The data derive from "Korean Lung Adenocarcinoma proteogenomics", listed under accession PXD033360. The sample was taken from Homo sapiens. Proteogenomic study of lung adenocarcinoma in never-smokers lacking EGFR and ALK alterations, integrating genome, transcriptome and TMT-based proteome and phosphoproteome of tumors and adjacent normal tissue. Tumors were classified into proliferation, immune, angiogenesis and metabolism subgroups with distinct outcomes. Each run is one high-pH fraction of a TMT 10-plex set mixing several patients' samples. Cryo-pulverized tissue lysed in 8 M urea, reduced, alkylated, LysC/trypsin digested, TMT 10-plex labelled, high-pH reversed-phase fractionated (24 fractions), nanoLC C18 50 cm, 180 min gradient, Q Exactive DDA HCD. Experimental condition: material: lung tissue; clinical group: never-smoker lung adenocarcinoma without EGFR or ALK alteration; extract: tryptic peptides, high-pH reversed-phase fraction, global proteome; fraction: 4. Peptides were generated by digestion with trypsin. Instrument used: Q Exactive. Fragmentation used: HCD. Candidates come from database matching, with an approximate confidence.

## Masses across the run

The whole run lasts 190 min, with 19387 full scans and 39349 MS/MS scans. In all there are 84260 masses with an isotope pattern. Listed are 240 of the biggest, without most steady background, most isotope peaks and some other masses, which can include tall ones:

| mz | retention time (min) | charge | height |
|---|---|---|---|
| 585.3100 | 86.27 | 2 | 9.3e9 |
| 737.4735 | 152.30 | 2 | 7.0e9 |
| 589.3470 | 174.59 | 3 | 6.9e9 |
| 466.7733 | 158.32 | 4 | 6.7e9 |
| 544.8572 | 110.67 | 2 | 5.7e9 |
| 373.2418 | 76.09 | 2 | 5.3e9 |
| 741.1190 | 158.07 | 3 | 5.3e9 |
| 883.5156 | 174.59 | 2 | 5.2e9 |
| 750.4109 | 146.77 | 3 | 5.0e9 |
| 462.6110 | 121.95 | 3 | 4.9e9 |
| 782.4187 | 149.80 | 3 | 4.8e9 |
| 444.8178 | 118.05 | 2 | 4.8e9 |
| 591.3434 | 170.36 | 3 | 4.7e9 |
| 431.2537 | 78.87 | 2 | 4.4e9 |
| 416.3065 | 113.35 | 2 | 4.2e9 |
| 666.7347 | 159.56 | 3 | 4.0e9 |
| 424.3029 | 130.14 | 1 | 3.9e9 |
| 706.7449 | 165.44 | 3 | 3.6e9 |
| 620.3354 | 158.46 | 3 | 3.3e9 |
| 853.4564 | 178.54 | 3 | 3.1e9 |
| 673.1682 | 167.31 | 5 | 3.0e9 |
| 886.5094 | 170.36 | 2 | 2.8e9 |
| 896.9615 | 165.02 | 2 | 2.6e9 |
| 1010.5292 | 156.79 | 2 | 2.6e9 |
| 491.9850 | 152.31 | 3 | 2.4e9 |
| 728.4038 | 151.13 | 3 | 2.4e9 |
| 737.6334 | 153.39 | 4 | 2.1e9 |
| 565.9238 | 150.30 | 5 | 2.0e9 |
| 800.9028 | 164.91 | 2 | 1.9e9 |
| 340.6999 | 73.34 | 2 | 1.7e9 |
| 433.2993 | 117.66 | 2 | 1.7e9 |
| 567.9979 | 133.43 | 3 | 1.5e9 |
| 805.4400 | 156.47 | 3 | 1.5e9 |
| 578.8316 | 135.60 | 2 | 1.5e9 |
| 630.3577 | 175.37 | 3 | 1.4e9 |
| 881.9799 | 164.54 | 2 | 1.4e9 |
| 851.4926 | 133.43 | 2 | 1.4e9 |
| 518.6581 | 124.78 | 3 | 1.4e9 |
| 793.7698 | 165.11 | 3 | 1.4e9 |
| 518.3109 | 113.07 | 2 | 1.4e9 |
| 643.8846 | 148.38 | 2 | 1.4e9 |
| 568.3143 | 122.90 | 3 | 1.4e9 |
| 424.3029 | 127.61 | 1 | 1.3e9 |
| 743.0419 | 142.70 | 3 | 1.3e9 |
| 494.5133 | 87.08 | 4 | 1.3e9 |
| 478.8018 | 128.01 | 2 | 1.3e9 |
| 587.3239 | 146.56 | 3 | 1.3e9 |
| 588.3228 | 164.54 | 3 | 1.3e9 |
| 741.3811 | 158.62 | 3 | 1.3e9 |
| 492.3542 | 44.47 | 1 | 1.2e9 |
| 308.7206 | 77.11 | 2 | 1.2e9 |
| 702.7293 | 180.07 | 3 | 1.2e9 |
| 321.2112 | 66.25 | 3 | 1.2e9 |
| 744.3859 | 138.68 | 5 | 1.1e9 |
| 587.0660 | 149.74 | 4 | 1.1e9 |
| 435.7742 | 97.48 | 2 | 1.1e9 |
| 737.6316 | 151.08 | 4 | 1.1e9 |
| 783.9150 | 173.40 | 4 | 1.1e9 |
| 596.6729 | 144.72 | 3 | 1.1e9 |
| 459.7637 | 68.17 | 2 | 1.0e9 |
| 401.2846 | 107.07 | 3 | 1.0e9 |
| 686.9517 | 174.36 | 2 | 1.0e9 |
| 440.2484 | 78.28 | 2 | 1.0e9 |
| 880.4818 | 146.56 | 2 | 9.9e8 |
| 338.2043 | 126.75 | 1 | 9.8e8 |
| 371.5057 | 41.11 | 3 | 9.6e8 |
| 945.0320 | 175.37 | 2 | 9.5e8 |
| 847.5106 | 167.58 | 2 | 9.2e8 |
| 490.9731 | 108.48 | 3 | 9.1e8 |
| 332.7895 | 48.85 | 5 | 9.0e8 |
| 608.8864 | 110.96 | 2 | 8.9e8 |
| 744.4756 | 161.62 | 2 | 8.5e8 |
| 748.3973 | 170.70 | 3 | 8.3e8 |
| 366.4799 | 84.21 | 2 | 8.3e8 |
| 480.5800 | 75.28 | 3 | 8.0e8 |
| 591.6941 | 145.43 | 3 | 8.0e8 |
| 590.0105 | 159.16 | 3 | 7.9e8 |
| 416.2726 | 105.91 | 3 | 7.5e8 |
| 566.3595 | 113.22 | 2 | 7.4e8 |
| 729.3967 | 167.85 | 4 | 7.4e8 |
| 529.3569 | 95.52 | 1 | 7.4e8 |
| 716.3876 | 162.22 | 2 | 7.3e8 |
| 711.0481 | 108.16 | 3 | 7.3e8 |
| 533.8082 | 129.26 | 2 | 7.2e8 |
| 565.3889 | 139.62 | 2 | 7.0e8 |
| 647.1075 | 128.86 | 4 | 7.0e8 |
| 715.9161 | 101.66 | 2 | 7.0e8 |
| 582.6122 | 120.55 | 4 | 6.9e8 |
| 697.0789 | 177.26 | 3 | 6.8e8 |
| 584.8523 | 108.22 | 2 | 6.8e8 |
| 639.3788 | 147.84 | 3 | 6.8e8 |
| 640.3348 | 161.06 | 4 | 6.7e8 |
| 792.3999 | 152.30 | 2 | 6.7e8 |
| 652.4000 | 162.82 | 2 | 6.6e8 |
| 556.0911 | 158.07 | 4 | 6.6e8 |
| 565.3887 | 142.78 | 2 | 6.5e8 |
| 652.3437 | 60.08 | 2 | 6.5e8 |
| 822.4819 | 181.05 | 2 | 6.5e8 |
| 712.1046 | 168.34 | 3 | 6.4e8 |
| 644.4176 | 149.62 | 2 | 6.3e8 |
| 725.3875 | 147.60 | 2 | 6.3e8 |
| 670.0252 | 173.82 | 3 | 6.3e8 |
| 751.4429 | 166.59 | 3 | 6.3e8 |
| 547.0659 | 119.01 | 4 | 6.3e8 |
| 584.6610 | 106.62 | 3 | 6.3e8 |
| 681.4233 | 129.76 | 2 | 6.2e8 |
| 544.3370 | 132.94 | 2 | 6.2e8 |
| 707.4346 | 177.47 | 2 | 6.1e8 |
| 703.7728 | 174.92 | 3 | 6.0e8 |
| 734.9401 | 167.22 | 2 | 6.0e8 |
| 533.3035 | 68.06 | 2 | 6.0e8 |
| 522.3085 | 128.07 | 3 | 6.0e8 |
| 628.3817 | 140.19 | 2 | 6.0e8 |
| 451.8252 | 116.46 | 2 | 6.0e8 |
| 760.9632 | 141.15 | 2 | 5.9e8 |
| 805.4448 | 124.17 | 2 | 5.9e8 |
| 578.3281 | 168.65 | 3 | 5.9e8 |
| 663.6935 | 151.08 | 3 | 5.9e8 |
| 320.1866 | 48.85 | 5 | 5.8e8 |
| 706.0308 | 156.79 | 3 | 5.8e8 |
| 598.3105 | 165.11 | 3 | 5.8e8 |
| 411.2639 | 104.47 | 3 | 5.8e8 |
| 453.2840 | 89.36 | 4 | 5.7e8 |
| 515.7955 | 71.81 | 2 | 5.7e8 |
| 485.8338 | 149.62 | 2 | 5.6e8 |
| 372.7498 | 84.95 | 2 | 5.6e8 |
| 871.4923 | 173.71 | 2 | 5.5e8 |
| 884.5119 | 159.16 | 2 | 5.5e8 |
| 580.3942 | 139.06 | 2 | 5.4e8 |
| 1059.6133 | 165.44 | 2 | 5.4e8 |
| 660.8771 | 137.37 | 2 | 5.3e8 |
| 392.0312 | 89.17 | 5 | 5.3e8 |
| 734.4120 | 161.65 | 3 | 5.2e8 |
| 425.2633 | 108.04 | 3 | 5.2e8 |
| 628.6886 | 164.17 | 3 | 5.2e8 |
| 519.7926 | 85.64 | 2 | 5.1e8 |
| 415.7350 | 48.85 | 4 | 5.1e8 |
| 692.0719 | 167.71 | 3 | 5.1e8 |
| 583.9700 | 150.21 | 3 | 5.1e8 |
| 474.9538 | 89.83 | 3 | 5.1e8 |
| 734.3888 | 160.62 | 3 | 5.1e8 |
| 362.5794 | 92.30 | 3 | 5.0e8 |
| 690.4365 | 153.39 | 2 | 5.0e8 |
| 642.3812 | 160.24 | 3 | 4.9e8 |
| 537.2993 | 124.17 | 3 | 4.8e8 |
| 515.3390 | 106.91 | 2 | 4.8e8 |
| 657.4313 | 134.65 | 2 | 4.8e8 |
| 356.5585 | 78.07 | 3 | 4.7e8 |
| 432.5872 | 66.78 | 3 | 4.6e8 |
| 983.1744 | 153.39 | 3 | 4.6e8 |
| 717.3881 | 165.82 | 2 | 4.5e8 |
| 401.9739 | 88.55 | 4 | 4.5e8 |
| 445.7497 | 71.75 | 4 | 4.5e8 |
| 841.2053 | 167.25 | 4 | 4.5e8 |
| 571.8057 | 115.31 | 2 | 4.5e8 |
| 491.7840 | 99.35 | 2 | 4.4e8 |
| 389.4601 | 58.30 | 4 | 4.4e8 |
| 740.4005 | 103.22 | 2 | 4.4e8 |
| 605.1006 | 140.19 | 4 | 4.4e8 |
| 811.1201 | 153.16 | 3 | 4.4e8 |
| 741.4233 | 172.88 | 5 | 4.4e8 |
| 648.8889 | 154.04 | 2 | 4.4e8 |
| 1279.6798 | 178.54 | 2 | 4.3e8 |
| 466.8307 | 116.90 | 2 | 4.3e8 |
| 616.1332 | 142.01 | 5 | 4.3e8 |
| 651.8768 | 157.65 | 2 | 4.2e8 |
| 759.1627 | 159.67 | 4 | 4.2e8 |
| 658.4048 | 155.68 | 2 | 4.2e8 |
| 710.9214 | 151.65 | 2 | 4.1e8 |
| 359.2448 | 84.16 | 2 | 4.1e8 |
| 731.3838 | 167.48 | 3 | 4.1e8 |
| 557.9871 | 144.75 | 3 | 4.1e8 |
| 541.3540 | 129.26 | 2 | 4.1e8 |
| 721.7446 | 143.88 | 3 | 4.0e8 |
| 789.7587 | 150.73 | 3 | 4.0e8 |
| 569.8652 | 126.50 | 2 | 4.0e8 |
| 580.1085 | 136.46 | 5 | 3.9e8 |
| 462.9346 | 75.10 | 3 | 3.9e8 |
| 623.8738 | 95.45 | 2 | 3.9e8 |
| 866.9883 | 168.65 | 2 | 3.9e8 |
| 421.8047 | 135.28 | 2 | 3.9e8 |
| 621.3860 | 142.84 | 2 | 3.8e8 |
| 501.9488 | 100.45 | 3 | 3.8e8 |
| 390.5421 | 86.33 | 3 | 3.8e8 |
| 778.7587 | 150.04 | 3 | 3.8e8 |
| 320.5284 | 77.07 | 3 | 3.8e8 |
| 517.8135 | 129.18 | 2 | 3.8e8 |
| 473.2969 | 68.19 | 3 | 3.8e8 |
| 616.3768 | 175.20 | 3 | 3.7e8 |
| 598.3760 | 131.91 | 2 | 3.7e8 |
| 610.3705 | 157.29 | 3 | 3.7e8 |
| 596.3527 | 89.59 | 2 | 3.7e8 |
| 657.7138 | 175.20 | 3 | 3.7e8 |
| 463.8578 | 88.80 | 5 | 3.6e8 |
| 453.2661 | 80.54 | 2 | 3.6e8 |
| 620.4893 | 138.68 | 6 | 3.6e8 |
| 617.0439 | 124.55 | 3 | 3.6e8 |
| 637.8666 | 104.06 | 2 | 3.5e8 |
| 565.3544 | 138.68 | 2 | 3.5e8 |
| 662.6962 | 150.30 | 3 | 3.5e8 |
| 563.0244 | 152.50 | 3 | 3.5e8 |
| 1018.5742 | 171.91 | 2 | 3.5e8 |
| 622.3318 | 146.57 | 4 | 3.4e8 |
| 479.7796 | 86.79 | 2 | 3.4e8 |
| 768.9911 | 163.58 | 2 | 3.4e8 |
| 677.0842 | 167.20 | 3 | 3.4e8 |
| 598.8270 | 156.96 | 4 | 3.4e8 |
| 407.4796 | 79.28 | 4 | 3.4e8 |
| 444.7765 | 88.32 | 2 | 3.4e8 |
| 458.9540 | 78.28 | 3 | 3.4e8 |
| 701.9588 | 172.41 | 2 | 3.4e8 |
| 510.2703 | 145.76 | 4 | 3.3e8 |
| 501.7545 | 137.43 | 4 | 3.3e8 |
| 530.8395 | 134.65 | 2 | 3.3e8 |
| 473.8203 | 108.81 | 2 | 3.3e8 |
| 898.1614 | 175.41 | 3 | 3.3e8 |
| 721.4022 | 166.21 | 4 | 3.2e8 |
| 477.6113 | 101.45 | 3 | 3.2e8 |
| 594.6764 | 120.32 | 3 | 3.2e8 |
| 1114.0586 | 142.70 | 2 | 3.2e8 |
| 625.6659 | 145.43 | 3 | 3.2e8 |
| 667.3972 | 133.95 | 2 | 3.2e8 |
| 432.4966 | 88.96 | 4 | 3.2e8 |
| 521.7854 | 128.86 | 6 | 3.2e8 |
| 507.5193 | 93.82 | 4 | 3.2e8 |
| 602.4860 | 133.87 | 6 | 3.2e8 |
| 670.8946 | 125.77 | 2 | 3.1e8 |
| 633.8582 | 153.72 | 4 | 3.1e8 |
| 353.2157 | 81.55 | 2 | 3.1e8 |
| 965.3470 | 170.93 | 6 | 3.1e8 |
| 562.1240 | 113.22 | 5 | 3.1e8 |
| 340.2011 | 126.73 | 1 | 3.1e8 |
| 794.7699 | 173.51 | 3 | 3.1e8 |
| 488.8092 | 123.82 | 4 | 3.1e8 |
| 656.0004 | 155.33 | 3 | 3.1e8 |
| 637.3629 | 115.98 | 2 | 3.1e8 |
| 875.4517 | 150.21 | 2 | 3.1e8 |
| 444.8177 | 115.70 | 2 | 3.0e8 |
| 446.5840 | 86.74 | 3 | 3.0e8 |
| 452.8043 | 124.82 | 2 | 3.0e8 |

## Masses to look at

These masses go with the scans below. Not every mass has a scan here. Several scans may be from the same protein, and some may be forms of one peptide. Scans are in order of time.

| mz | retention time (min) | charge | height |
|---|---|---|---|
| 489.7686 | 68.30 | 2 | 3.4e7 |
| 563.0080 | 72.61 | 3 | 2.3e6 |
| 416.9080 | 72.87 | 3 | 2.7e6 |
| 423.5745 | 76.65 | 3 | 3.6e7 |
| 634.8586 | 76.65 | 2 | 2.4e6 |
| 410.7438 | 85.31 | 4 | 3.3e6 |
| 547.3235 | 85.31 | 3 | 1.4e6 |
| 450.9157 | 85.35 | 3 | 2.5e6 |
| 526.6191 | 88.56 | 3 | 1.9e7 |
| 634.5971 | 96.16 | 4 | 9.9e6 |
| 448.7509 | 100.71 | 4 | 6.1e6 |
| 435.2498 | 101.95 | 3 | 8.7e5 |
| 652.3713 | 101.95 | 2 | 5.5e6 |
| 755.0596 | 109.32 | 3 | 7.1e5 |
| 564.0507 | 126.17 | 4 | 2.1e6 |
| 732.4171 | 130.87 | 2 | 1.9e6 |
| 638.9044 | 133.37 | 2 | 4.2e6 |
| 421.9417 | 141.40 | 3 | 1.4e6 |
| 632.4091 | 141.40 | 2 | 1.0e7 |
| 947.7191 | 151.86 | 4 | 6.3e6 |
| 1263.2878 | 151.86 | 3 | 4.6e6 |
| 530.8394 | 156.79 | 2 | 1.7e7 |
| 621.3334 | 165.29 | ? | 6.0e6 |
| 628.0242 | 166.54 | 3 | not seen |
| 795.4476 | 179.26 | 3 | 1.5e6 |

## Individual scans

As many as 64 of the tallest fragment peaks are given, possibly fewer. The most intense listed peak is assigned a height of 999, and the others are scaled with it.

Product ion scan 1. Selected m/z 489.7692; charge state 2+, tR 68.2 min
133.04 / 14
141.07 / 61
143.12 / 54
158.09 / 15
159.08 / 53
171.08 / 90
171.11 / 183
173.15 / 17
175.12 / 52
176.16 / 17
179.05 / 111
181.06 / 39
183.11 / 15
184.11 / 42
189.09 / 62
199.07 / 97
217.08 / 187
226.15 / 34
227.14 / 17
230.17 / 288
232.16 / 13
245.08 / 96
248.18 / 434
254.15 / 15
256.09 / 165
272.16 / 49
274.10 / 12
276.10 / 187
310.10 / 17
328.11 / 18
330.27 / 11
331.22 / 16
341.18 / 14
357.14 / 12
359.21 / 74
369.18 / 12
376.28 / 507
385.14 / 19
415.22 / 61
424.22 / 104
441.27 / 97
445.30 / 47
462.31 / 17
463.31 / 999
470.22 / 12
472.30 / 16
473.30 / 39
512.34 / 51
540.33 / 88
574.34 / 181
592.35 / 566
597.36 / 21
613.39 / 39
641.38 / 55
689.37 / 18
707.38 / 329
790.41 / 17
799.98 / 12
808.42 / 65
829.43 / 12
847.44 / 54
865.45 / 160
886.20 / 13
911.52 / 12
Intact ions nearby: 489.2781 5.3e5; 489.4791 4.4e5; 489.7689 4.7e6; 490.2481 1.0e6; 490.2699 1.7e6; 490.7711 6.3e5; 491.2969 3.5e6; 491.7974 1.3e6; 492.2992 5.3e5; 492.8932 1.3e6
Ion assignments: 376.28: y1 | 463.31: y2 | 592.35: y3 | 707.38: y4 | 808.42: y5 | 865.45: y6 | 171.11: b2 | 272.16: b3 | 445.30: y2-H2O | 574.34: y3-H2O | 689.37: y4-H2O | 790.41: y5-H2O | 847.44: y6-H2O | 424.22: y6-H2O++ | 254.15: b3-H2O | 369.18: b4-H2O | 143.12: a2 | 141.07: GT-H2O internal | 159.08: GT internal | 189.09: TD-CO internal | 199.07: TD-H2O internal | 217.08: TD internal | 245.08: DE internal | 256.09: GTD-H2O internal | 274.10: GTD internal | 230.17: intact tag
First choice: LGTDESK(tmt)
Certainty: 99%
Protein: Annexin A11 (ANXA11, P50995)

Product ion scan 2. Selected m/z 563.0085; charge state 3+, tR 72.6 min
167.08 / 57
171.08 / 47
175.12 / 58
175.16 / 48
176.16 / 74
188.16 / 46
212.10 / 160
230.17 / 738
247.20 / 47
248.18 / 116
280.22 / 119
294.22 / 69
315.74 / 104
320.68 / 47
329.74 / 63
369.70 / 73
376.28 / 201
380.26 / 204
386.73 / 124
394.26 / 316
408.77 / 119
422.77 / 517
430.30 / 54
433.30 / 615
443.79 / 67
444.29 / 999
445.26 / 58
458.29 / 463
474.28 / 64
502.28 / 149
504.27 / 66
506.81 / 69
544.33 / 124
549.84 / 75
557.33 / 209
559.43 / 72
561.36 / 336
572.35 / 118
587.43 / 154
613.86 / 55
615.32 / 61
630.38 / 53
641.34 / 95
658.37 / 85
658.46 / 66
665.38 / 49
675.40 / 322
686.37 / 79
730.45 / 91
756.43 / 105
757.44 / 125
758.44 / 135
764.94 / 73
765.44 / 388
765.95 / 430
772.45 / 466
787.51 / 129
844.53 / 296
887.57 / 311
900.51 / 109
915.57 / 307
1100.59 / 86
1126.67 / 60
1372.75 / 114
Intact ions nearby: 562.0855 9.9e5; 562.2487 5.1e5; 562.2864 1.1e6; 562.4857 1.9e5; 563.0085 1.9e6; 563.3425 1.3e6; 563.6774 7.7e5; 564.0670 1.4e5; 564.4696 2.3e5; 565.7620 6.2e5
Ion assignments: 376.28: y1 | 433.30: y2 | 1100.59: y8 | 587.43: b1 | 294.22: b1++ | 658.46: b2 | 329.74: b2++ | 787.51: b3 | 394.26: b3++ | 320.68: y4-NH3++ | 506.81: b5-H2O++ | 559.43: a1 | 557.33: p-NH3+++ | 230.17: intact tag
First choice: (tmt)-K(tmt)AERSHSGK(tmt)
Certainty: 90%
Protein: Myosin-binding protein C, slow-type (MYBPC1, Q00872)

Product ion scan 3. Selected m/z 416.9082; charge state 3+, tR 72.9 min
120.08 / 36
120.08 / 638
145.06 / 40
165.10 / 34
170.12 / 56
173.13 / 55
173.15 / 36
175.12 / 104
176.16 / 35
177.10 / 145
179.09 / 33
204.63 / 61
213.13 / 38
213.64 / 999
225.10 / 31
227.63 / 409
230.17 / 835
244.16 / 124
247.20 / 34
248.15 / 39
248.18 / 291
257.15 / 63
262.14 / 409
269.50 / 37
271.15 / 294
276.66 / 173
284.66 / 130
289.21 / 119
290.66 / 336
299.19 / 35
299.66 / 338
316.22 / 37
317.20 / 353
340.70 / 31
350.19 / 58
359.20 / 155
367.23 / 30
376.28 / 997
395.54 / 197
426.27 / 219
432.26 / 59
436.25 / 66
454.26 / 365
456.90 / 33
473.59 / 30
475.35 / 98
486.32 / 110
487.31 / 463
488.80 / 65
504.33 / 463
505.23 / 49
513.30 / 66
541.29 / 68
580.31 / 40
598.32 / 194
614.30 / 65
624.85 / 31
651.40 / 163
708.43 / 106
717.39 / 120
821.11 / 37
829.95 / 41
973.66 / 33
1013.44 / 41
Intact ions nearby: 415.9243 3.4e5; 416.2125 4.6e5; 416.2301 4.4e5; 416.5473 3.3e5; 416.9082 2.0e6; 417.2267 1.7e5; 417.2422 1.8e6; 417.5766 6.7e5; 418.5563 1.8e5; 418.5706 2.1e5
Ion assignments: 376.28: y1 | 504.33: y2 | 651.40: y3 | 708.43: y4 | 317.20: b1 | 454.26: b2 | 227.63: b2++ | 541.29: b3 | 271.15: b3++ | 598.32: b4 | 299.66: b4++ | 486.32: y2-H2O | 487.31: y2-NH3 | 244.16: y2-NH3++ | 436.25: b2-H2O | 262.14: b3-H2O++ | 580.31: b4-H2O | 290.66: b4-H2O++ | 289.21: a1 | 426.27: a2 | 513.30: a3 | 145.06: SG internal | 225.10: HS internal | 120.08: imm. F | 230.17: intact tag
First choice: (tmt)-SHSGFQK(tmt)
Certainty: 99%
Protein: Origin recognition complex subunit 3 (ORC3, Q9UBD5)

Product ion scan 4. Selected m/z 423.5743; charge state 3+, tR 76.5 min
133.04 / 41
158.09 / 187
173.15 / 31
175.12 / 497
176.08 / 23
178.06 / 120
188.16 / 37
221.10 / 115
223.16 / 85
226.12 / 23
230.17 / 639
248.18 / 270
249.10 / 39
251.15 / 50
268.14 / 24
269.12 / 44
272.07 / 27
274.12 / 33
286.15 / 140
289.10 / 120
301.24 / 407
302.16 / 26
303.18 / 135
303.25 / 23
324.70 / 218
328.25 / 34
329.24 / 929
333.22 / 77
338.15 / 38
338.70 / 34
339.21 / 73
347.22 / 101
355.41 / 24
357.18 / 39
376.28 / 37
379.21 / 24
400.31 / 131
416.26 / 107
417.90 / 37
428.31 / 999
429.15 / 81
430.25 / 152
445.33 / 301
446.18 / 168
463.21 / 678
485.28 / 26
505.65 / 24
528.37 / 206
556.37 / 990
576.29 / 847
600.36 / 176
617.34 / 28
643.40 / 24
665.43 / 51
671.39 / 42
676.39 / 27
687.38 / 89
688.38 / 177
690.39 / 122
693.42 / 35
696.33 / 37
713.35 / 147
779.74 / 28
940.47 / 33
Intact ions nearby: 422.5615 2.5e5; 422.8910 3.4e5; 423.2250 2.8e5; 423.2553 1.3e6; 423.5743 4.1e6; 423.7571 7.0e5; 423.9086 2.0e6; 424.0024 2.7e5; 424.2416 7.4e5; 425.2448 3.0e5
Ion assignments: 175.12: y1 | 303.18: y2 | 463.21: y3 | 576.29: y4 | 713.35: y5 | 357.18: y5++ | 940.47: y7 | 329.24: b1 | 428.31: b2 | 556.37: b3 | 693.42: b4 | 347.22: b4++ | 158.09: y1-NH3 | 286.15: y2-NH3 | 446.18: y3-NH3 | 696.33: y5-NH3 | 676.39: b4-NH3 | 338.70: b4-NH3++ | 301.24: a1 | 400.31: a2 | 528.37: a3 | 665.43: a4 | 417.90: p-NH3+++ | 223.16: HL-CO internal | 251.15: HL internal | 274.12: LC(cam) internal | 289.10: C(cam)Q internal | 379.21: QHL internal | 133.04: imm. C(cam) | 230.17: intact tag
First choice: (tmt)-VVQHLC(cam)QR
Certainty: 99%
Protein: Protein THEM6 (THEM6, Q8WUY1)

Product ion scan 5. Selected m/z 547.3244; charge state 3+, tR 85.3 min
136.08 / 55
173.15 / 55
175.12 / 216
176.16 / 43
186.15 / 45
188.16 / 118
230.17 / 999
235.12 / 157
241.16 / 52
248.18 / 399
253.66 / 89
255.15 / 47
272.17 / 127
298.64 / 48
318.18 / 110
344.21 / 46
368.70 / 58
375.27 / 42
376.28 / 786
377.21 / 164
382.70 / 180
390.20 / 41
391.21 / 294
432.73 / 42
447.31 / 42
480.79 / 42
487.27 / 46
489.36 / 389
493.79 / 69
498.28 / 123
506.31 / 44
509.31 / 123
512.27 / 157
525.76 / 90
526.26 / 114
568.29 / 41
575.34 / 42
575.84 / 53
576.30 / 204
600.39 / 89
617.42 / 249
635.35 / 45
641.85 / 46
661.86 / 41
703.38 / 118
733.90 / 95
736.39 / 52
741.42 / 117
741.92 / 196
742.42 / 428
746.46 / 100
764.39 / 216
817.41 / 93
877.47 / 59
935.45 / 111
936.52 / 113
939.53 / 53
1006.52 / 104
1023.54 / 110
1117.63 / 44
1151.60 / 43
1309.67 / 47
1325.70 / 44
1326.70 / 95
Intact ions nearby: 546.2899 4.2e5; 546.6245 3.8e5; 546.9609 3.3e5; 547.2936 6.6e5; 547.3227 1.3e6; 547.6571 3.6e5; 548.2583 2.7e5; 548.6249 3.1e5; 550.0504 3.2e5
Ion assignments: 376.28: y1 | 489.36: y2 | 617.42: y3 | 746.46: y4 | 1117.63: y7 | 391.21: b4++ | 1023.54: b6 | 512.27: b6++ | 1151.60: b7 | 576.30: b7++ | 600.39: y3-NH3 | 506.31: b2-NH3 | 253.66: b2-NH3++ | 635.35: b3-NH3 | 318.18: b3-NH3++ | 764.39: b4-NH3 | 382.70: b4-NH3++ | 877.47: b5-NH3 | 1006.52: b6-NH3 | 230.17: intact tag
First choice: (tmt)-HREELEQLK(tmt)
Certainty: 99%
Protein: Deubiquitinase OTUD6B (OTUD6B, Q8N6M0)

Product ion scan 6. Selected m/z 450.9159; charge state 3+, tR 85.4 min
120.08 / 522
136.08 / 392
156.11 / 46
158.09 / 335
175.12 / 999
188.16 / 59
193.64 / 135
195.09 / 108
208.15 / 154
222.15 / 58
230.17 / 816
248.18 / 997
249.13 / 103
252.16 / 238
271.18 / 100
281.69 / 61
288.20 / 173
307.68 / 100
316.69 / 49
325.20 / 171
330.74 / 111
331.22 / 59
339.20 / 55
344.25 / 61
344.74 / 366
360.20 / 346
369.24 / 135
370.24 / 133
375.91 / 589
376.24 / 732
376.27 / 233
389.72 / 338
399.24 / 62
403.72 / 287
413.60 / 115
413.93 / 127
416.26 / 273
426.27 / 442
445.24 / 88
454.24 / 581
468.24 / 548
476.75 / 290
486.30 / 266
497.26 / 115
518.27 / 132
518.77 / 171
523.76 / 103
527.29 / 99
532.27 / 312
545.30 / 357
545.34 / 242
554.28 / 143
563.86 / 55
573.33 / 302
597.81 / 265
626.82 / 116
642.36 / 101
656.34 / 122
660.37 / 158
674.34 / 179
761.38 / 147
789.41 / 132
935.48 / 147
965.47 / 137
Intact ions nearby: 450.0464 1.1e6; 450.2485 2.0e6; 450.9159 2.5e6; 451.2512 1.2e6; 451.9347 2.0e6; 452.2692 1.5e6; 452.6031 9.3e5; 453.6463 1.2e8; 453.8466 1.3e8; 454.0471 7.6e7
Ion assignments: 175.12: y1 | 288.20: y2 | 416.26: y3 | 545.30: y4 | 674.34: y5 | 761.38: y6 | 965.47: y8 | 193.64: b1++ | 222.15: b2++ | 339.20: b4++ | 403.72: b5++ | 935.48: b6 | 468.24: b6++ | 532.27: b7++ | 158.09: y1-NH3 | 271.18: y2-NH3 | 399.24: y3-NH3 | 527.29: y4-H2O | 656.34: y5-H2O | 426.27: b2-NH3 | 573.33: b3-NH3 | 660.37: b4-NH3 | 789.41: b5-NH3 | 523.76: b7-NH3++ | 445.24: p-NH3+++ | 120.08: imm. F | 230.17: intact tag
First choice: (tmt)-RGFSEEQLR
Certainty: 99%
Protein: Transgelin-3 (TAGLN3, Q9UI15)

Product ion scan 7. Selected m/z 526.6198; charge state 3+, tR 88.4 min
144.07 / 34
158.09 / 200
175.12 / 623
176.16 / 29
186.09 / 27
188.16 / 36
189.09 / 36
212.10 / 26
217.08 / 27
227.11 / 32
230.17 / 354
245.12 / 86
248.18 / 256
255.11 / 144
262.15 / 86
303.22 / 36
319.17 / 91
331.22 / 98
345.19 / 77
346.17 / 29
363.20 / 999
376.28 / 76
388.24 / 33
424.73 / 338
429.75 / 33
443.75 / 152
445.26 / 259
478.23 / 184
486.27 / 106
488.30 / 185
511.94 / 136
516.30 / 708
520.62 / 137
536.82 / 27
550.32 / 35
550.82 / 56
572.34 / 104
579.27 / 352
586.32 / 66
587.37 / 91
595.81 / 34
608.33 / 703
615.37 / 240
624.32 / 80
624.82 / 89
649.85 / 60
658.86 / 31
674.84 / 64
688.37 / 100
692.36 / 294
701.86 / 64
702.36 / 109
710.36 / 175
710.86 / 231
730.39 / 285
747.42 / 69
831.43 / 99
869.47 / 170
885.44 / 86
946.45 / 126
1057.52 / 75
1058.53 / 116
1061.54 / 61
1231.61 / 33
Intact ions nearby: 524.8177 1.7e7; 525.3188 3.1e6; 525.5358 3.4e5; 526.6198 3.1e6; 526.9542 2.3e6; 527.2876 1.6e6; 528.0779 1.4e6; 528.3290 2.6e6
Ion assignments: 175.12: y1 | 262.15: y2 | 363.20: y3 | 478.23: y4 | 579.27: y5 | 692.36: y6 | 424.73: y7++ | 595.81: y11++ | 624.32: y12++ | 331.22: b1 | 388.24: b2 | 445.26: b3 | 516.30: b4 | 615.37: b5 | 730.39: b6 | 443.75: b7++ | 550.82: b9++ | 608.33: b10++ | 658.86: b11++ | 702.36: b12++ | 158.09: y1-NH3 | 245.12: y2-NH3 | 345.19: y3-H2O | 346.17: y3-NH3 | 831.43: y7-NH3 | 946.45: y8-NH3 | 869.47: b7-NH3 | 649.85: b11-H2O++ | 303.22: a1 | 488.30: a4 | 587.37: a5 | 520.62: p-H2O+++ | 186.09: GGA internal | 189.09: TS internal | 217.08: TD internal | 486.27: DRLT internal | 230.17: intact tag | 624.82: y12++ isotope
First choice: (tmt)-TGGAVDRLTDTSR
Certainty: 99%
Protein: Tubulin polymerization-promoting protein family member 3 (TPPP3, Q9BW30)

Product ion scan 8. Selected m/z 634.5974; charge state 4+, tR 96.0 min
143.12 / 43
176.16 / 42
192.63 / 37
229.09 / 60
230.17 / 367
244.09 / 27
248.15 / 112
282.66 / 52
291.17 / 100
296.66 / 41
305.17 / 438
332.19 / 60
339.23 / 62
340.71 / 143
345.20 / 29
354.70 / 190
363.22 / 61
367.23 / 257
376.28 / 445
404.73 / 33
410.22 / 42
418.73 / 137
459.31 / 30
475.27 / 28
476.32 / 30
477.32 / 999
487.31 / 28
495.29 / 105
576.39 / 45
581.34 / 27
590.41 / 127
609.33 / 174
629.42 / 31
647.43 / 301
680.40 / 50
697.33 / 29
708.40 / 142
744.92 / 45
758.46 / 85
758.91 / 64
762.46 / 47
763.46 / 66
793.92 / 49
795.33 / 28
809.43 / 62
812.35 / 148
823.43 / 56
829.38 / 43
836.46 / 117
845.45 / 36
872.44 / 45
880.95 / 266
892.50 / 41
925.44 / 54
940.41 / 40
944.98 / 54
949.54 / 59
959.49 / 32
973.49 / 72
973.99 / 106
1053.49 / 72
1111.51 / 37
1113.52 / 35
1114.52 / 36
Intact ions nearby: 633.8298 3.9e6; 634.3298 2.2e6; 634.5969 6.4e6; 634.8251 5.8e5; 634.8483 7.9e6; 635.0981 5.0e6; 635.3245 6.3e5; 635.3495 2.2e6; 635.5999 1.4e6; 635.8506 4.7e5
Ion assignments: 376.28: y1 | 477.32: y2 | 590.41: y3 | 647.43: y4 | 793.92: y12++ | 367.23: b1 | 495.29: b2 | 248.15: b2++ | 609.33: b3 | 305.17: b3++ | 708.40: b4 | 354.70: b4++ | 836.46: b5 | 418.73: b5++ | 949.54: b6 | 475.27: b6++ | 758.91: b11++ | 823.43: b12++ | 880.95: b13++ | 944.98: b14++ | 973.49: b15++ | 459.31: y2-H2O | 629.42: y4-H2O | 758.46: y5-NH3 | 296.66: b3-NH3++ | 410.22: b5-NH3++ | 872.44: b13-NH3++ | 339.23: a1 | 581.34: a3 | 680.40: a4 | 244.09: DQ internal | 697.33: PREGQE internal | 230.17: intact tag | 973.99: b15++ isotope
First choice: (tmt)-HQNVQLPREGQEDQGLTK(tmt)
Certainty: 99%
Protein: Polypyrimidine tract-binding protein 1 (PTBP1, P26599)

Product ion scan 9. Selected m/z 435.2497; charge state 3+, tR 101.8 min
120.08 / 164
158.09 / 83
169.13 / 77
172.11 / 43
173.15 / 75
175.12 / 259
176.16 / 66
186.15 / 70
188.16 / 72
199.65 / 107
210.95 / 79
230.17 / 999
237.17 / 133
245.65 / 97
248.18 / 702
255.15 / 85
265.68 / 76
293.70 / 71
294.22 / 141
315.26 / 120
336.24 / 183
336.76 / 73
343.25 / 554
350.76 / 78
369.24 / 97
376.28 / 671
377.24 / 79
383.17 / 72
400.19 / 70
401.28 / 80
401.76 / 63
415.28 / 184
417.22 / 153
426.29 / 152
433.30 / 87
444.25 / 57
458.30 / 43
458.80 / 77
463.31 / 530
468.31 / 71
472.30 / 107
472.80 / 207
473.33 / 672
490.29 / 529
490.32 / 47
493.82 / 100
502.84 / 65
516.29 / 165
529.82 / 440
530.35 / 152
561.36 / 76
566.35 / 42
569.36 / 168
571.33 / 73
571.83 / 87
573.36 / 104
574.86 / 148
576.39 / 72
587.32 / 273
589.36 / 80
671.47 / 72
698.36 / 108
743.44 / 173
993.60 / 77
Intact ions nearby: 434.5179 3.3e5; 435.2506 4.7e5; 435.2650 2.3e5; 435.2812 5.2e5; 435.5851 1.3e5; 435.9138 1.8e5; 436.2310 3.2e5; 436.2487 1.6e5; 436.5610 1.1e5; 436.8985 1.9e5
Ion assignments: 175.12: y1 | 417.22: y3 | 516.29: y4 | 587.32: y5 | 343.25: b1 | 490.29: b2 | 589.36: b3 | 158.09: y1-NH3 | 400.19: y3-NH3 | 698.36: y6-NH3 | 426.29: b2-CH4SO | 315.26: a1 | 561.36: a3 | 230.17: intact tag
First choice: (tmt)-LM(ox)VQAVNQR
Certainty: 99%
Protein: Palladin (PALLD, Q8WX93)

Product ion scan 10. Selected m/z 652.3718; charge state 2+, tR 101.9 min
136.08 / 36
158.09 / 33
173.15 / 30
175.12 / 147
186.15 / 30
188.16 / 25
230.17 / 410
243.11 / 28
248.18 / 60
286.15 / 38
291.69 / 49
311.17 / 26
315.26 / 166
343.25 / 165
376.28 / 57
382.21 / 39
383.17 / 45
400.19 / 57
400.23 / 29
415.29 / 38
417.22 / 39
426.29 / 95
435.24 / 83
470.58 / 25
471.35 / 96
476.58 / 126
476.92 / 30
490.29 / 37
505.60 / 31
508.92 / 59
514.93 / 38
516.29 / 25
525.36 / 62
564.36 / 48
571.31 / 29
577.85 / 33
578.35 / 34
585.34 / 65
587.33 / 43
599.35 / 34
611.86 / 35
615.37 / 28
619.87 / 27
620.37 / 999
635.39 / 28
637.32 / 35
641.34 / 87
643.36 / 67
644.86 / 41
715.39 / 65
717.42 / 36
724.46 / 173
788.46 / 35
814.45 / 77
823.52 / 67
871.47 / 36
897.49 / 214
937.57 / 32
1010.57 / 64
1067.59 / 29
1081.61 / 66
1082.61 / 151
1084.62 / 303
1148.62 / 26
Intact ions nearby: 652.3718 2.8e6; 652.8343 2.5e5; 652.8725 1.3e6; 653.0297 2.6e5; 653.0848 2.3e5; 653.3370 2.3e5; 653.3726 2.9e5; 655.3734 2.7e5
The same neutral mass as scan 9, at another charge and at about the same time. Shared peaks include that scan's b1, b2, y1, y3, y4 and y5.
Ion assignments: 175.12: y1 | 417.22: y3 | 516.29: y4 | 587.33: y5 | 715.39: y6 | 814.45: y7 | 343.25: b1 | 490.29: b2 | 717.42: b4 | 788.46: b5 | 158.09: y1-NH3 | 286.15: y2-NH3 | 400.19: y3-NH3 | 897.49: y8-CH4SO | 426.29: b2-CH4SO | 525.36: b3-CH4SO | 724.46: b5-CH4SO | 823.52: b6-CH4SO | 937.57: b7-CH4SO | 315.26: a1 | 620.37: p-CH4SO++ | 643.36: p-H2O++ | 230.17: intact tag
First choice: (tmt)-LM(ox)VQAVNQR
Certainty: 99%
Protein: Palladin (PALLD, Q8WX93)

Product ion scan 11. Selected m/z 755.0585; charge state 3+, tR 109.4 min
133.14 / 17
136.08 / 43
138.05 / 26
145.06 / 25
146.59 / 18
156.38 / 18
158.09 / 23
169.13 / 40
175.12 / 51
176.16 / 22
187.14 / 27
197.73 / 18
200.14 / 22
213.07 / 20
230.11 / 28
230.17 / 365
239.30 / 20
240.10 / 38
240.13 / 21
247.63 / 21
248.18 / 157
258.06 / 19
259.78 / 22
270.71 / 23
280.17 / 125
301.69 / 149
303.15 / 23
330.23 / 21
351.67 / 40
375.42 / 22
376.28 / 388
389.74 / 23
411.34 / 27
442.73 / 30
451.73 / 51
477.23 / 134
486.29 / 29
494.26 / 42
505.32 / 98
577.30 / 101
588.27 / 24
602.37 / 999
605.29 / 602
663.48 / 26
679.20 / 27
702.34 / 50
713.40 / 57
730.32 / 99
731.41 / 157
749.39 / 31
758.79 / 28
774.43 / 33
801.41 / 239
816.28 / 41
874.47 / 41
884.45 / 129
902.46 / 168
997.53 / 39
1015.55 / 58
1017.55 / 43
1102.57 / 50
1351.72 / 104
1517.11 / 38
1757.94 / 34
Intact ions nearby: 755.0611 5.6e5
Ion assignments: 376.28: y1 | 505.32: y2 | 602.37: y3 | 301.69: y3++ | 731.41: y4 | 477.23: b2 | 605.29: b3 | 702.34: b4 | 801.41: b5 | 902.46: b6 | 1015.55: b7 | 1102.57: b8 | 713.40: y4-H2O | 588.27: b3-NH3 | 884.45: b6-H2O | 997.53: b7-H2O | 577.30: a3 | 874.47: a6 | 749.39: p-NH3+++ | 145.06: SG internal | 230.11: TQ internal | 230.17: intact tag
First choice: (tmt)-SC(cam)QPVTLSGSGTQEPEK(tmt)
Certainty: 99%
Protein: FYVE, RhoGEF and PH domain-containing protein 2 (FGD2, Q7Z6J4)

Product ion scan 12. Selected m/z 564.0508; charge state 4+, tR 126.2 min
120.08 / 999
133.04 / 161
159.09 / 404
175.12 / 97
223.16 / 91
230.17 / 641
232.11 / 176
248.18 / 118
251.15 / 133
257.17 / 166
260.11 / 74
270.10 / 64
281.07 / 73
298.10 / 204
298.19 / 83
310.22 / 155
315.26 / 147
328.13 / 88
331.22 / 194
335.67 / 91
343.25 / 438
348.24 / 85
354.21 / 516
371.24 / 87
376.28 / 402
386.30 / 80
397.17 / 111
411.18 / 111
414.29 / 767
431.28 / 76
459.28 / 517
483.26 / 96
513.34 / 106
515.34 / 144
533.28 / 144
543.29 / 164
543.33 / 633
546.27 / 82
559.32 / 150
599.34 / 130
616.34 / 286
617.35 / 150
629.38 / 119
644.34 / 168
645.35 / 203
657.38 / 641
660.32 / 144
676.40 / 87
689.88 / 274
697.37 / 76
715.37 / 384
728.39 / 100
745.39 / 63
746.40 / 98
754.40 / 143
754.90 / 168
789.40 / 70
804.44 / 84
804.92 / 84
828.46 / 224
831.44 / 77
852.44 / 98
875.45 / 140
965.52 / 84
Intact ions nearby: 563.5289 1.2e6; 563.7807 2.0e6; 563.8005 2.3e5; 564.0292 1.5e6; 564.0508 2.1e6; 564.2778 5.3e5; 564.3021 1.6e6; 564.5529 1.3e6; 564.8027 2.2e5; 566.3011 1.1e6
Ion assignments: 376.28: y1 | 513.34: y2 | 257.17: y2++ | 676.40: y3 | 559.32: y7++ | 616.34: y8++ | 689.88: y9++ | 754.40: y10++ | 804.92: y11++ | 331.22: b1 | 459.28: b2 | 645.35: b3 | 746.40: b4 | 875.45: b5 | 789.40: b11++ | 745.39: y10-H2O++ | 728.39: b4-H2O | 431.28: a2 | 120.08: imm. F | 159.09: imm. W | 230.17: intact tag | 754.90: y10++ isotope
First choice: (tmt)-TQWTEFNGIRDYHK(tmt)
Certainty: 99%
Protein: Inactive ubiquitin thioesterase OTULINL (OTULINL, Q9NUU6)

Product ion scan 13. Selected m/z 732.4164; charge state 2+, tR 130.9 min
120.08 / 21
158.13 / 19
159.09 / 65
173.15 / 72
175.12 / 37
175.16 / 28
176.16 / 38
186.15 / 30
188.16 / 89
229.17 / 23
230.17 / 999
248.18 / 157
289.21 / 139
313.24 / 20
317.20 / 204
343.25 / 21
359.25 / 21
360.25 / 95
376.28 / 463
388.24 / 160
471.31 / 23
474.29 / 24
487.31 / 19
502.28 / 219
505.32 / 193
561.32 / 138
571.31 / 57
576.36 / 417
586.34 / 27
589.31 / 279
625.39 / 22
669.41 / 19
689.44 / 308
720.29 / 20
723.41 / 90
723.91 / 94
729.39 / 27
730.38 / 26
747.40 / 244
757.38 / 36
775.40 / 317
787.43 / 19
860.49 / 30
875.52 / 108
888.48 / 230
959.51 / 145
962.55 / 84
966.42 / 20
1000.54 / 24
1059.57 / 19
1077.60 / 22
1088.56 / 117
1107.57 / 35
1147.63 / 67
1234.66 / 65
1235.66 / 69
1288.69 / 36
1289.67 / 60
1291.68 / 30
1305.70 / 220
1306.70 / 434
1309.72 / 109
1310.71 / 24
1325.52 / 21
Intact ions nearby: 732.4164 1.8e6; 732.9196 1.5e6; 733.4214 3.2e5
Ion assignments: 376.28: y1 | 505.32: y2 | 576.36: y3 | 689.44: y4 | 875.52: y5 | 962.55: y6 | 1147.63: y8 | 317.20: b1 | 388.24: b2 | 502.28: b3 | 589.31: b4 | 775.40: b5 | 888.48: b6 | 959.51: b7 | 1088.56: b8 | 359.25: y1-NH3 | 487.31: y2-H2O | 1059.57: y7-NH3 | 571.31: b4-H2O | 757.38: b5-H2O | 289.21: a1 | 360.25: a2 | 474.29: a3 | 561.32: a4 | 747.40: a5 | 860.49: a6 | 723.41: p-H2O++ | 159.09: imm. W | 230.17: intact tag | 723.91: p-H2O++ isotope
First choice: (tmt)-SANSWLAEK(tmt)
Certainty: 99%
Protein: Uncharacterized protein KIAA0513 (KIAA0513, O60268)

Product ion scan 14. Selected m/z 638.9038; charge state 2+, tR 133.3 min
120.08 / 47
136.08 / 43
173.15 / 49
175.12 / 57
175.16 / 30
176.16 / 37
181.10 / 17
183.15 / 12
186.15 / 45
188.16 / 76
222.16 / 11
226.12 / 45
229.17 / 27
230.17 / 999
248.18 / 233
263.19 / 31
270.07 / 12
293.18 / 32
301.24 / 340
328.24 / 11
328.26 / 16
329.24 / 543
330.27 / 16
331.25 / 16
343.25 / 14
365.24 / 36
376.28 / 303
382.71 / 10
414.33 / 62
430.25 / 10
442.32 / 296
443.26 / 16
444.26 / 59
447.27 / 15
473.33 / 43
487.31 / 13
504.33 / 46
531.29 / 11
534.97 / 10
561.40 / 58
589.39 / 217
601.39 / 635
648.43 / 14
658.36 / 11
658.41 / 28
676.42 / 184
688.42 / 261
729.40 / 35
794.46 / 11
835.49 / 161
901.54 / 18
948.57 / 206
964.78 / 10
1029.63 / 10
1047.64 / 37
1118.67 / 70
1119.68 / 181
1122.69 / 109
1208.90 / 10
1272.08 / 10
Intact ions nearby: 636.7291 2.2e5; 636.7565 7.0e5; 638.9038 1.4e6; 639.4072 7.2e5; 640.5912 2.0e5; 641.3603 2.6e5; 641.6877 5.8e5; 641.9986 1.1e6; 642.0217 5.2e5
Ion assignments: 376.28: y1 | 504.33: y2 | 601.39: y3 | 688.42: y4 | 835.49: y5 | 948.57: y6 | 329.24: b1 | 442.32: b2 | 589.39: b3 | 676.42: b4 | 901.54: b6 | 487.31: y2-NH3 | 658.41: b4-H2O | 301.24: a1 | 414.33: a2 | 561.40: a3 | 648.43: a4 | 226.12: PQ internal | 120.08: imm. F | 230.17: intact tag
First choice: (tmt)-VIFSPQK(tmt)
Certainty: 99%
Protein: Vacuolar protein sorting-associated protein 33B (VPS33B, Q9H267)

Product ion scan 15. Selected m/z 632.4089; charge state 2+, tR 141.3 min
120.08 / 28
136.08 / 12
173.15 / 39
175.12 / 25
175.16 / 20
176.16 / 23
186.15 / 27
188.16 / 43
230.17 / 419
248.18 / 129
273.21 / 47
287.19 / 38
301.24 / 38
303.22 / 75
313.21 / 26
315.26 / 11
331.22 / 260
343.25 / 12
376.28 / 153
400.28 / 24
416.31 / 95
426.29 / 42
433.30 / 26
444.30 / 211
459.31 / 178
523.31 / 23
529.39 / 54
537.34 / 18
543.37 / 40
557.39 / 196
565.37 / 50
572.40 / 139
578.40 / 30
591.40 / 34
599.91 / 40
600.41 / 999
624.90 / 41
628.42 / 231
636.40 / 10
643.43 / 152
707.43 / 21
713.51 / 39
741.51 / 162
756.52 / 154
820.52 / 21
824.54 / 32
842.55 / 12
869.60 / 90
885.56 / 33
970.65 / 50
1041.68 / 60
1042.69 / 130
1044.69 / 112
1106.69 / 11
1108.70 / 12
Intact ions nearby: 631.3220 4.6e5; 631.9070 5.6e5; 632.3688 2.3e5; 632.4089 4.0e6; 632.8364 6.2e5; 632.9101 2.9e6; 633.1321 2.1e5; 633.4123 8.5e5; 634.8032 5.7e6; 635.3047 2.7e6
Ion assignments: 376.28: y1 | 523.31: y2 | 636.40: y3 | 707.43: y4 | 820.52: y5 | 331.22: b1 | 444.30: b2 | 557.39: b3 | 628.42: b4 | 741.51: b5 | 459.31: y2-CH4SO | 572.40: y3-CH4SO | 643.43: y4-CH4SO | 756.52: y5-CH4SO | 869.60: y6-CH4SO | 426.29: b2-H2O | 824.54: b6-CH4SO | 303.22: a1 | 416.31: a2 | 529.39: a3 | 713.51: a5 | 600.41: p-CH4SO++ | 230.17: intact tag
First choice: (tmt)-TILALM(ox)K(tmt)
Certainty: 99%
Protein: Annexin A11 (ANXA11, P50995)

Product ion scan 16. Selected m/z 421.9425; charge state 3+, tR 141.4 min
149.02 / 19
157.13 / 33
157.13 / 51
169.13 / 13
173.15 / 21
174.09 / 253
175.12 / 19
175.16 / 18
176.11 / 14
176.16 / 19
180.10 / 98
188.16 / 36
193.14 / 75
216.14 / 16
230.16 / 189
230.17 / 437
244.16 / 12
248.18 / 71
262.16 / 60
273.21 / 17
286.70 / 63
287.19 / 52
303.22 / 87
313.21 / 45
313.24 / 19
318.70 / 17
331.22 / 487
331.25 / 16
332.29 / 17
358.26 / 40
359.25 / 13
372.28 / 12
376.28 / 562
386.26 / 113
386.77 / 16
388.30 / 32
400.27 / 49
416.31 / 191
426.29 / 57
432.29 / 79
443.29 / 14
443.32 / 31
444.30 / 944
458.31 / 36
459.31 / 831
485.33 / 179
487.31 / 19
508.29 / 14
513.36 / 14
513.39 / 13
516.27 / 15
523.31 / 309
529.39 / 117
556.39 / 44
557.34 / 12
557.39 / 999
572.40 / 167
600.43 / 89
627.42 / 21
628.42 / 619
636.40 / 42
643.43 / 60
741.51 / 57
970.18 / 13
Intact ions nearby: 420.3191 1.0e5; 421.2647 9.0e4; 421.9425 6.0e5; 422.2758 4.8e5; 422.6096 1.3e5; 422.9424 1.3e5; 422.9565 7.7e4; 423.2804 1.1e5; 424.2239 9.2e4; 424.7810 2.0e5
Same neutral mass as scan 15, in a different charge state and at about the same time. Recurring here: that scan's b1, b2, b3, b4, b5, y1, y2 and y3.
Ion assignments: 376.28: y1 | 523.31: y2 | 262.16: y2++ | 636.40: y3 | 318.70: y3++ | 331.22: b1 | 444.30: b2 | 557.39: b3 | 628.42: b4 | 741.51: b5 | 358.26: y1-H2O | 359.25: y1-NH3 | 459.31: y2-CH4SO | 230.16: y2-CH4SO++ | 572.40: y3-CH4SO | 286.70: y3-CH4SO++ | 643.43: y4-CH4SO | 426.29: b2-H2O | 303.22: a1 | 416.31: a2 | 529.39: a3 | 600.43: a4 | 230.17: intact tag
First choice: (tmt)-TILALM(ox)K(tmt)
Certainty: 99%
Protein: Annexin A11 (ANXA11, P50995)

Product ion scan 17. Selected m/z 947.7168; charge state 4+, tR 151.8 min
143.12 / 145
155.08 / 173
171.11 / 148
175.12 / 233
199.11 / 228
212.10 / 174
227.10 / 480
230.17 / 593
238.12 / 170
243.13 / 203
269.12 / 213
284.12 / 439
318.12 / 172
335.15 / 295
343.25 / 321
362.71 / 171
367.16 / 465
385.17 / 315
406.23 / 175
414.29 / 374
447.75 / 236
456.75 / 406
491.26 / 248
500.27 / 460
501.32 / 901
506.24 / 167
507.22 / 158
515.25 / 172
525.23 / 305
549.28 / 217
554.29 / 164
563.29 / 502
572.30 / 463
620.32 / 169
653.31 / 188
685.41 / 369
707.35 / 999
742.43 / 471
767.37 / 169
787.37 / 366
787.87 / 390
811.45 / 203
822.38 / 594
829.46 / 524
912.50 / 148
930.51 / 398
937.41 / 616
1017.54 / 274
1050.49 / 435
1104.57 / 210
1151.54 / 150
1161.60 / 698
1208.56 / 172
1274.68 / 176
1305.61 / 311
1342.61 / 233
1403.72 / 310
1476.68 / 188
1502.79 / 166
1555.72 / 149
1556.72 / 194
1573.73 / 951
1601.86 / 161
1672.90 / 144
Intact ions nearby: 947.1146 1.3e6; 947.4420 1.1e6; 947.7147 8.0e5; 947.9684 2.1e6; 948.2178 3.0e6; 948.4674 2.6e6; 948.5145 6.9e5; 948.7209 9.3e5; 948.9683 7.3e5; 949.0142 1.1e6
Ion assignments: 175.12: y1 | 335.15: y2 | 549.28: y4 | 620.32: y5 | 707.35: y6 | 822.38: y7 | 937.41: y8 | 1050.49: y9 | 1151.54: y10 | 1208.56: y11 | 1305.61: y12 | 653.31: y12++ | 1476.68: y15 | 1573.73: y16 | 787.37: y16++ | 343.25: b1 | 414.29: b2 | 501.32: b3 | 685.41: b5 | 742.43: b6 | 829.46: b7 | 930.51: b8 | 1017.54: b9 | 1104.57: b10 | 1161.60: b11 | 1274.68: b12 | 1403.72: b13 | 1502.79: b14 | 1601.86: b15 | 1672.90: b16 | 318.12: y2-NH3 | 1555.72: y16-H2O | 1556.72: y16-NH3 | 811.45: b7-H2O | 912.50: b8-H2O | 143.12: GL-CO internal | 155.08: PG internal | 171.11: GL internal | 199.11: PE-CO internal | 212.10: PGG internal | 227.10: PE internal | 243.13: LE internal | 269.12: PGGG internal | 284.12: PEG internal | 385.17: PEGT internal | 230.17: intact tag | 787.87: y16++ isotope
First choice: (tmt)-LASPSGSTSSGLEVVAPEGTSAPGGGPGTLDDSATIC(cam)R
Certainty: 99%
Protein: Transcription intermediary factor 1-beta (TRIM28, Q13263)

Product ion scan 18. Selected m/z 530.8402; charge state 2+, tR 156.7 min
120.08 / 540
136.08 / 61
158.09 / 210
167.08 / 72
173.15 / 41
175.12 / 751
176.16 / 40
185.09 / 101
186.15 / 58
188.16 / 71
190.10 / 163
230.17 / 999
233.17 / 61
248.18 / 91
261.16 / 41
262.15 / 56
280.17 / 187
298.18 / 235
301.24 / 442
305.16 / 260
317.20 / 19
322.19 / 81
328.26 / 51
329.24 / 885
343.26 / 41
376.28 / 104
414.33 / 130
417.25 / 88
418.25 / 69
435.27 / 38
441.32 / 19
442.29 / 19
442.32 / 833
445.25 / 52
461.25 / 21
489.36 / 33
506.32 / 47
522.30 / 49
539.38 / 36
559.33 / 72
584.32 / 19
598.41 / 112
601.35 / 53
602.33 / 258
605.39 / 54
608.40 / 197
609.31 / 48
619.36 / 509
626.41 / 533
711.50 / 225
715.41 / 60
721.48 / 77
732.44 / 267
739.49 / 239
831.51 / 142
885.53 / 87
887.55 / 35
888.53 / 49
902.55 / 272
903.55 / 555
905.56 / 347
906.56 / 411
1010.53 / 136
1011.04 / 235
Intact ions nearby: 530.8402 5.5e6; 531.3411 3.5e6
Ion assignments: 175.12: y1 | 322.19: y2 | 435.27: y3 | 522.30: y4 | 619.36: y5 | 732.44: y6 | 329.24: b1 | 442.32: b2 | 539.38: b3 | 626.41: b4 | 739.49: b5 | 158.09: y1-NH3 | 305.16: y2-NH3 | 418.25: y3-NH3 | 601.35: y5-H2O | 602.33: y5-NH3 | 715.41: y6-NH3 | 608.40: b4-H2O | 721.48: b5-H2O | 301.24: a1 | 414.33: a2 | 598.41: a4 | 711.50: a5 | 167.08: PS-H2O internal | 185.09: PS internal | 233.17: LF-CO internal | 261.16: LF internal | 280.17: IPS-H2O internal | 298.18: IPS internal | 445.25: PSLF internal | 120.08: imm. F | 230.17: intact tag
First choice: (tmt)-VIPSLFR
Certainty: 99%
Protein: Inactive ubiquitin thioesterase OTULINL (OTULINL, Q9NUU6)

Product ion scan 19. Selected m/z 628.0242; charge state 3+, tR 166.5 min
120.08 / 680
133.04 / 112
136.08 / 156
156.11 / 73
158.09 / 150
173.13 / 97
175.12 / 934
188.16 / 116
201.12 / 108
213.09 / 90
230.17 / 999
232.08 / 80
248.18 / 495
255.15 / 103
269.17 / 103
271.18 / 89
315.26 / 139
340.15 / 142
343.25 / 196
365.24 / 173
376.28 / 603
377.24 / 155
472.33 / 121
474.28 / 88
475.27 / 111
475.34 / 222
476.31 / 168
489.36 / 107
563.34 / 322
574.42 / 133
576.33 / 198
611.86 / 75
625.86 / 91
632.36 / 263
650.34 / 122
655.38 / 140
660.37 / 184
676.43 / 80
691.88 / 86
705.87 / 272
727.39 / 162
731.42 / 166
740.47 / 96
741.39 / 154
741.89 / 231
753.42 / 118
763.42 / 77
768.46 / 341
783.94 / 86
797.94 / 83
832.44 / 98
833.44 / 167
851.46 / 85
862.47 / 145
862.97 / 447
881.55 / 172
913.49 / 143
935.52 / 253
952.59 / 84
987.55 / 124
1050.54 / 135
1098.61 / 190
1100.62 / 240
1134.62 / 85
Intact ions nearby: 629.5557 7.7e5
Ion assignments: 175.12: y1 | 472.33: y4 | 632.36: y5 | 731.42: y6 | 935.52: y8 | 1050.54: y9 | 660.37: y11++ | 753.42: y13++ | 377.24: b1 | 476.31: b2 | 563.34: b3 | 676.43: b4 | 474.28: b6++ | 576.33: b8++ | 625.86: b9++ | 705.87: b10++ | 741.39: b11++ | 797.94: b12++ | 158.09: y1-NH3 | 271.18: y2-NH3 | 987.55: b7-NH3 | 1134.62: b8-NH3 | 120.08: imm. F | 133.04: imm. C(cam) | 230.17: intact tag | 741.89: b11++ isotope
First choice: (tmt)-FVSLRDGFVC(cam)ALLR
Certainty: 99%
Protein: Protein THEM6 (THEM6, Q8WUY1)

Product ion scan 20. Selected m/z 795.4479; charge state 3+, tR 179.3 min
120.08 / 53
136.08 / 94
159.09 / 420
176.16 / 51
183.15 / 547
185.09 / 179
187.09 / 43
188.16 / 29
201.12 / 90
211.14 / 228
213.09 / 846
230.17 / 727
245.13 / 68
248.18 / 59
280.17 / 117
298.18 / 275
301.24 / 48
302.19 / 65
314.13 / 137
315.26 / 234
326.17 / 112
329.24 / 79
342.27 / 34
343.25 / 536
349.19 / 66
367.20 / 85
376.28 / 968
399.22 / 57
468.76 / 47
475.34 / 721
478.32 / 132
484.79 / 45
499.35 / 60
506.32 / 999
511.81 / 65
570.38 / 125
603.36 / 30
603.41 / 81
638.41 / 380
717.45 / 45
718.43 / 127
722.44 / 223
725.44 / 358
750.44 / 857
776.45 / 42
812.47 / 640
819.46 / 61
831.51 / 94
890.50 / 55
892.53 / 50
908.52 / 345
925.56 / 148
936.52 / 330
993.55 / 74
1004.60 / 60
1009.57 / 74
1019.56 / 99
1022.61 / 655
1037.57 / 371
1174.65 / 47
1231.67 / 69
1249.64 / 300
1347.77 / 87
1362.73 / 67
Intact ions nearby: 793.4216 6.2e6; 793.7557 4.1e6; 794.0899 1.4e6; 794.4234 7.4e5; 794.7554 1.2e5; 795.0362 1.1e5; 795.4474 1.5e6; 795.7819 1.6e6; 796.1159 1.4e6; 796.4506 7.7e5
Ion assignments: 376.28: y1 | 475.34: y2 | 638.41: y3 | 725.44: y4 | 812.47: y5 | 925.56: y6 | 1022.61: y7 | 511.81: y7++ | 1347.77: y10 | 343.25: b1 | 506.32: b2 | 750.44: b4 | 936.52: b5 | 1037.57: b6 | 1249.64: b8 | 1362.73: b9 | 908.52: y6-NH3 | 1004.60: y7-H2O | 1019.56: b6-H2O | 315.26: a1 | 478.32: a2 | 722.44: a4 | 1009.57: a6 | 183.15: IP-CO internal | 185.09: PD-CO internal | 201.12: LS internal | 211.14: IP internal | 213.09: PD internal | 245.13: PF internal | 280.17: PLS-H2O internal | 298.18: PLS internal | 314.13: TPD internal | 326.17: PDI internal | 120.08: imm. F | 136.08: imm. Y | 159.09: imm. W | 230.17: intact tag
First choice: (tmt)-IYPFWTPDIPLSSYVK(tmt)
Certainty: 99%
Protein: Tetratricopeptide repeat protein 38 (TTC38, Q5R3I4)

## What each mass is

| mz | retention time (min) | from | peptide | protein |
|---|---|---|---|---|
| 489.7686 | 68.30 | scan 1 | LGTDESK(tmt) | ANXA11 |
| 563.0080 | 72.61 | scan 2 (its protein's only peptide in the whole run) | (tmt)-K(tmt)AERSHSGK(tmt) | MYBPC1 (rests on one peptide) |
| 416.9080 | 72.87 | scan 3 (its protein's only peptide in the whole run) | (tmt)-SHSGFQK(tmt) | ORC3 (rests on one peptide) |
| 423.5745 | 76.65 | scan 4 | (tmt)-VVQHLC(cam)QR | THEM6 |
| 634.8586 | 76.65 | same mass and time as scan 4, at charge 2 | (tmt)-VVQHLC(cam)QR | THEM6 |
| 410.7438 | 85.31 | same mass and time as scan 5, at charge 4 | (tmt)-HREELEQLK(tmt) | OTUD6B |
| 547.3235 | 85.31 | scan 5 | (tmt)-HREELEQLK(tmt) | OTUD6B |
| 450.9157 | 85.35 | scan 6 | (tmt)-RGFSEEQLR | TAGLN3 |
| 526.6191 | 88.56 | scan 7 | (tmt)-TGGAVDRLTDTSR | TPPP3 |
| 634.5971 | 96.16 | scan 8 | (tmt)-HQNVQLPREGQEDQGLTK(tmt) | PTBP1 |
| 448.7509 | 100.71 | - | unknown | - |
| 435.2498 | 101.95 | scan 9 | (tmt)-LM(ox)VQAVNQR | PALLD |
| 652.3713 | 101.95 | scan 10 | (tmt)-LM(ox)VQAVNQR | PALLD |
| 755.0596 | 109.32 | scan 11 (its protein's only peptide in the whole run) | (tmt)-SC(cam)QPVTLSGSGTQEPEK(tmt) | FGD2 (rests on one peptide) |
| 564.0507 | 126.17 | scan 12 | (tmt)-TQWTEFNGIRDYHK(tmt) | OTULINL |
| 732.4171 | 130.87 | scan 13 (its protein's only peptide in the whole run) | (tmt)-SANSWLAEK(tmt) | KIAA0513 (rests on one peptide) |
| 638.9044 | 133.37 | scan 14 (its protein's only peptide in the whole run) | (tmt)-VIFSPQK(tmt) | VPS33B (rests on one peptide) |
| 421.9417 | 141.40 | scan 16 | (tmt)-TILALM(ox)K(tmt) | ANXA11 |
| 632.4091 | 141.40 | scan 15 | (tmt)-TILALM(ox)K(tmt) | ANXA11 |
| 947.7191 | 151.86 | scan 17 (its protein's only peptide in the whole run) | (tmt)-LASPSGSTSSGLEVVAPEGTSAPGGGPGTLDDSATIC(cam)R | TRIM28 (rests on one peptide) |
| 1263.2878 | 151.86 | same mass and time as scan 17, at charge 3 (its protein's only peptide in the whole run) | (tmt)-LASPSGSTSSGLEVVAPEGTSAPGGGPGTLDDSATIC(cam)R | TRIM28 (rests on one peptide) |
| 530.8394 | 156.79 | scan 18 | (tmt)-VIPSLFR | OTULINL |
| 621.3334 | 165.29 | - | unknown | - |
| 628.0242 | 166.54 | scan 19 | (tmt)-FVSLRDGFVC(cam)ALLR | THEM6 |
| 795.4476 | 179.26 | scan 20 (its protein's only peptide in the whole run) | (tmt)-IYPFWTPDIPLSSYVK(tmt) | TTC38 (rests on one peptide) |

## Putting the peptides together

- Scans 1, 15 and 16: 2 peptides of Annexin A11 (ANXA11, P50995). These scans cover residues 265-271 and 372-378 of its 505 residues.
- Scans 4 and 19: 2 peptides of Protein THEM6 (THEM6, Q8WUY1). These scans cover residues 137-150 and 163-170 of its 208 residues.
- Scans 12 and 18: 2 peptides of Inactive ubiquitin thioesterase OTULINL (OTULINL, Q9NUU6). These scans cover residues 208-221 and 263-269 of its 356 residues.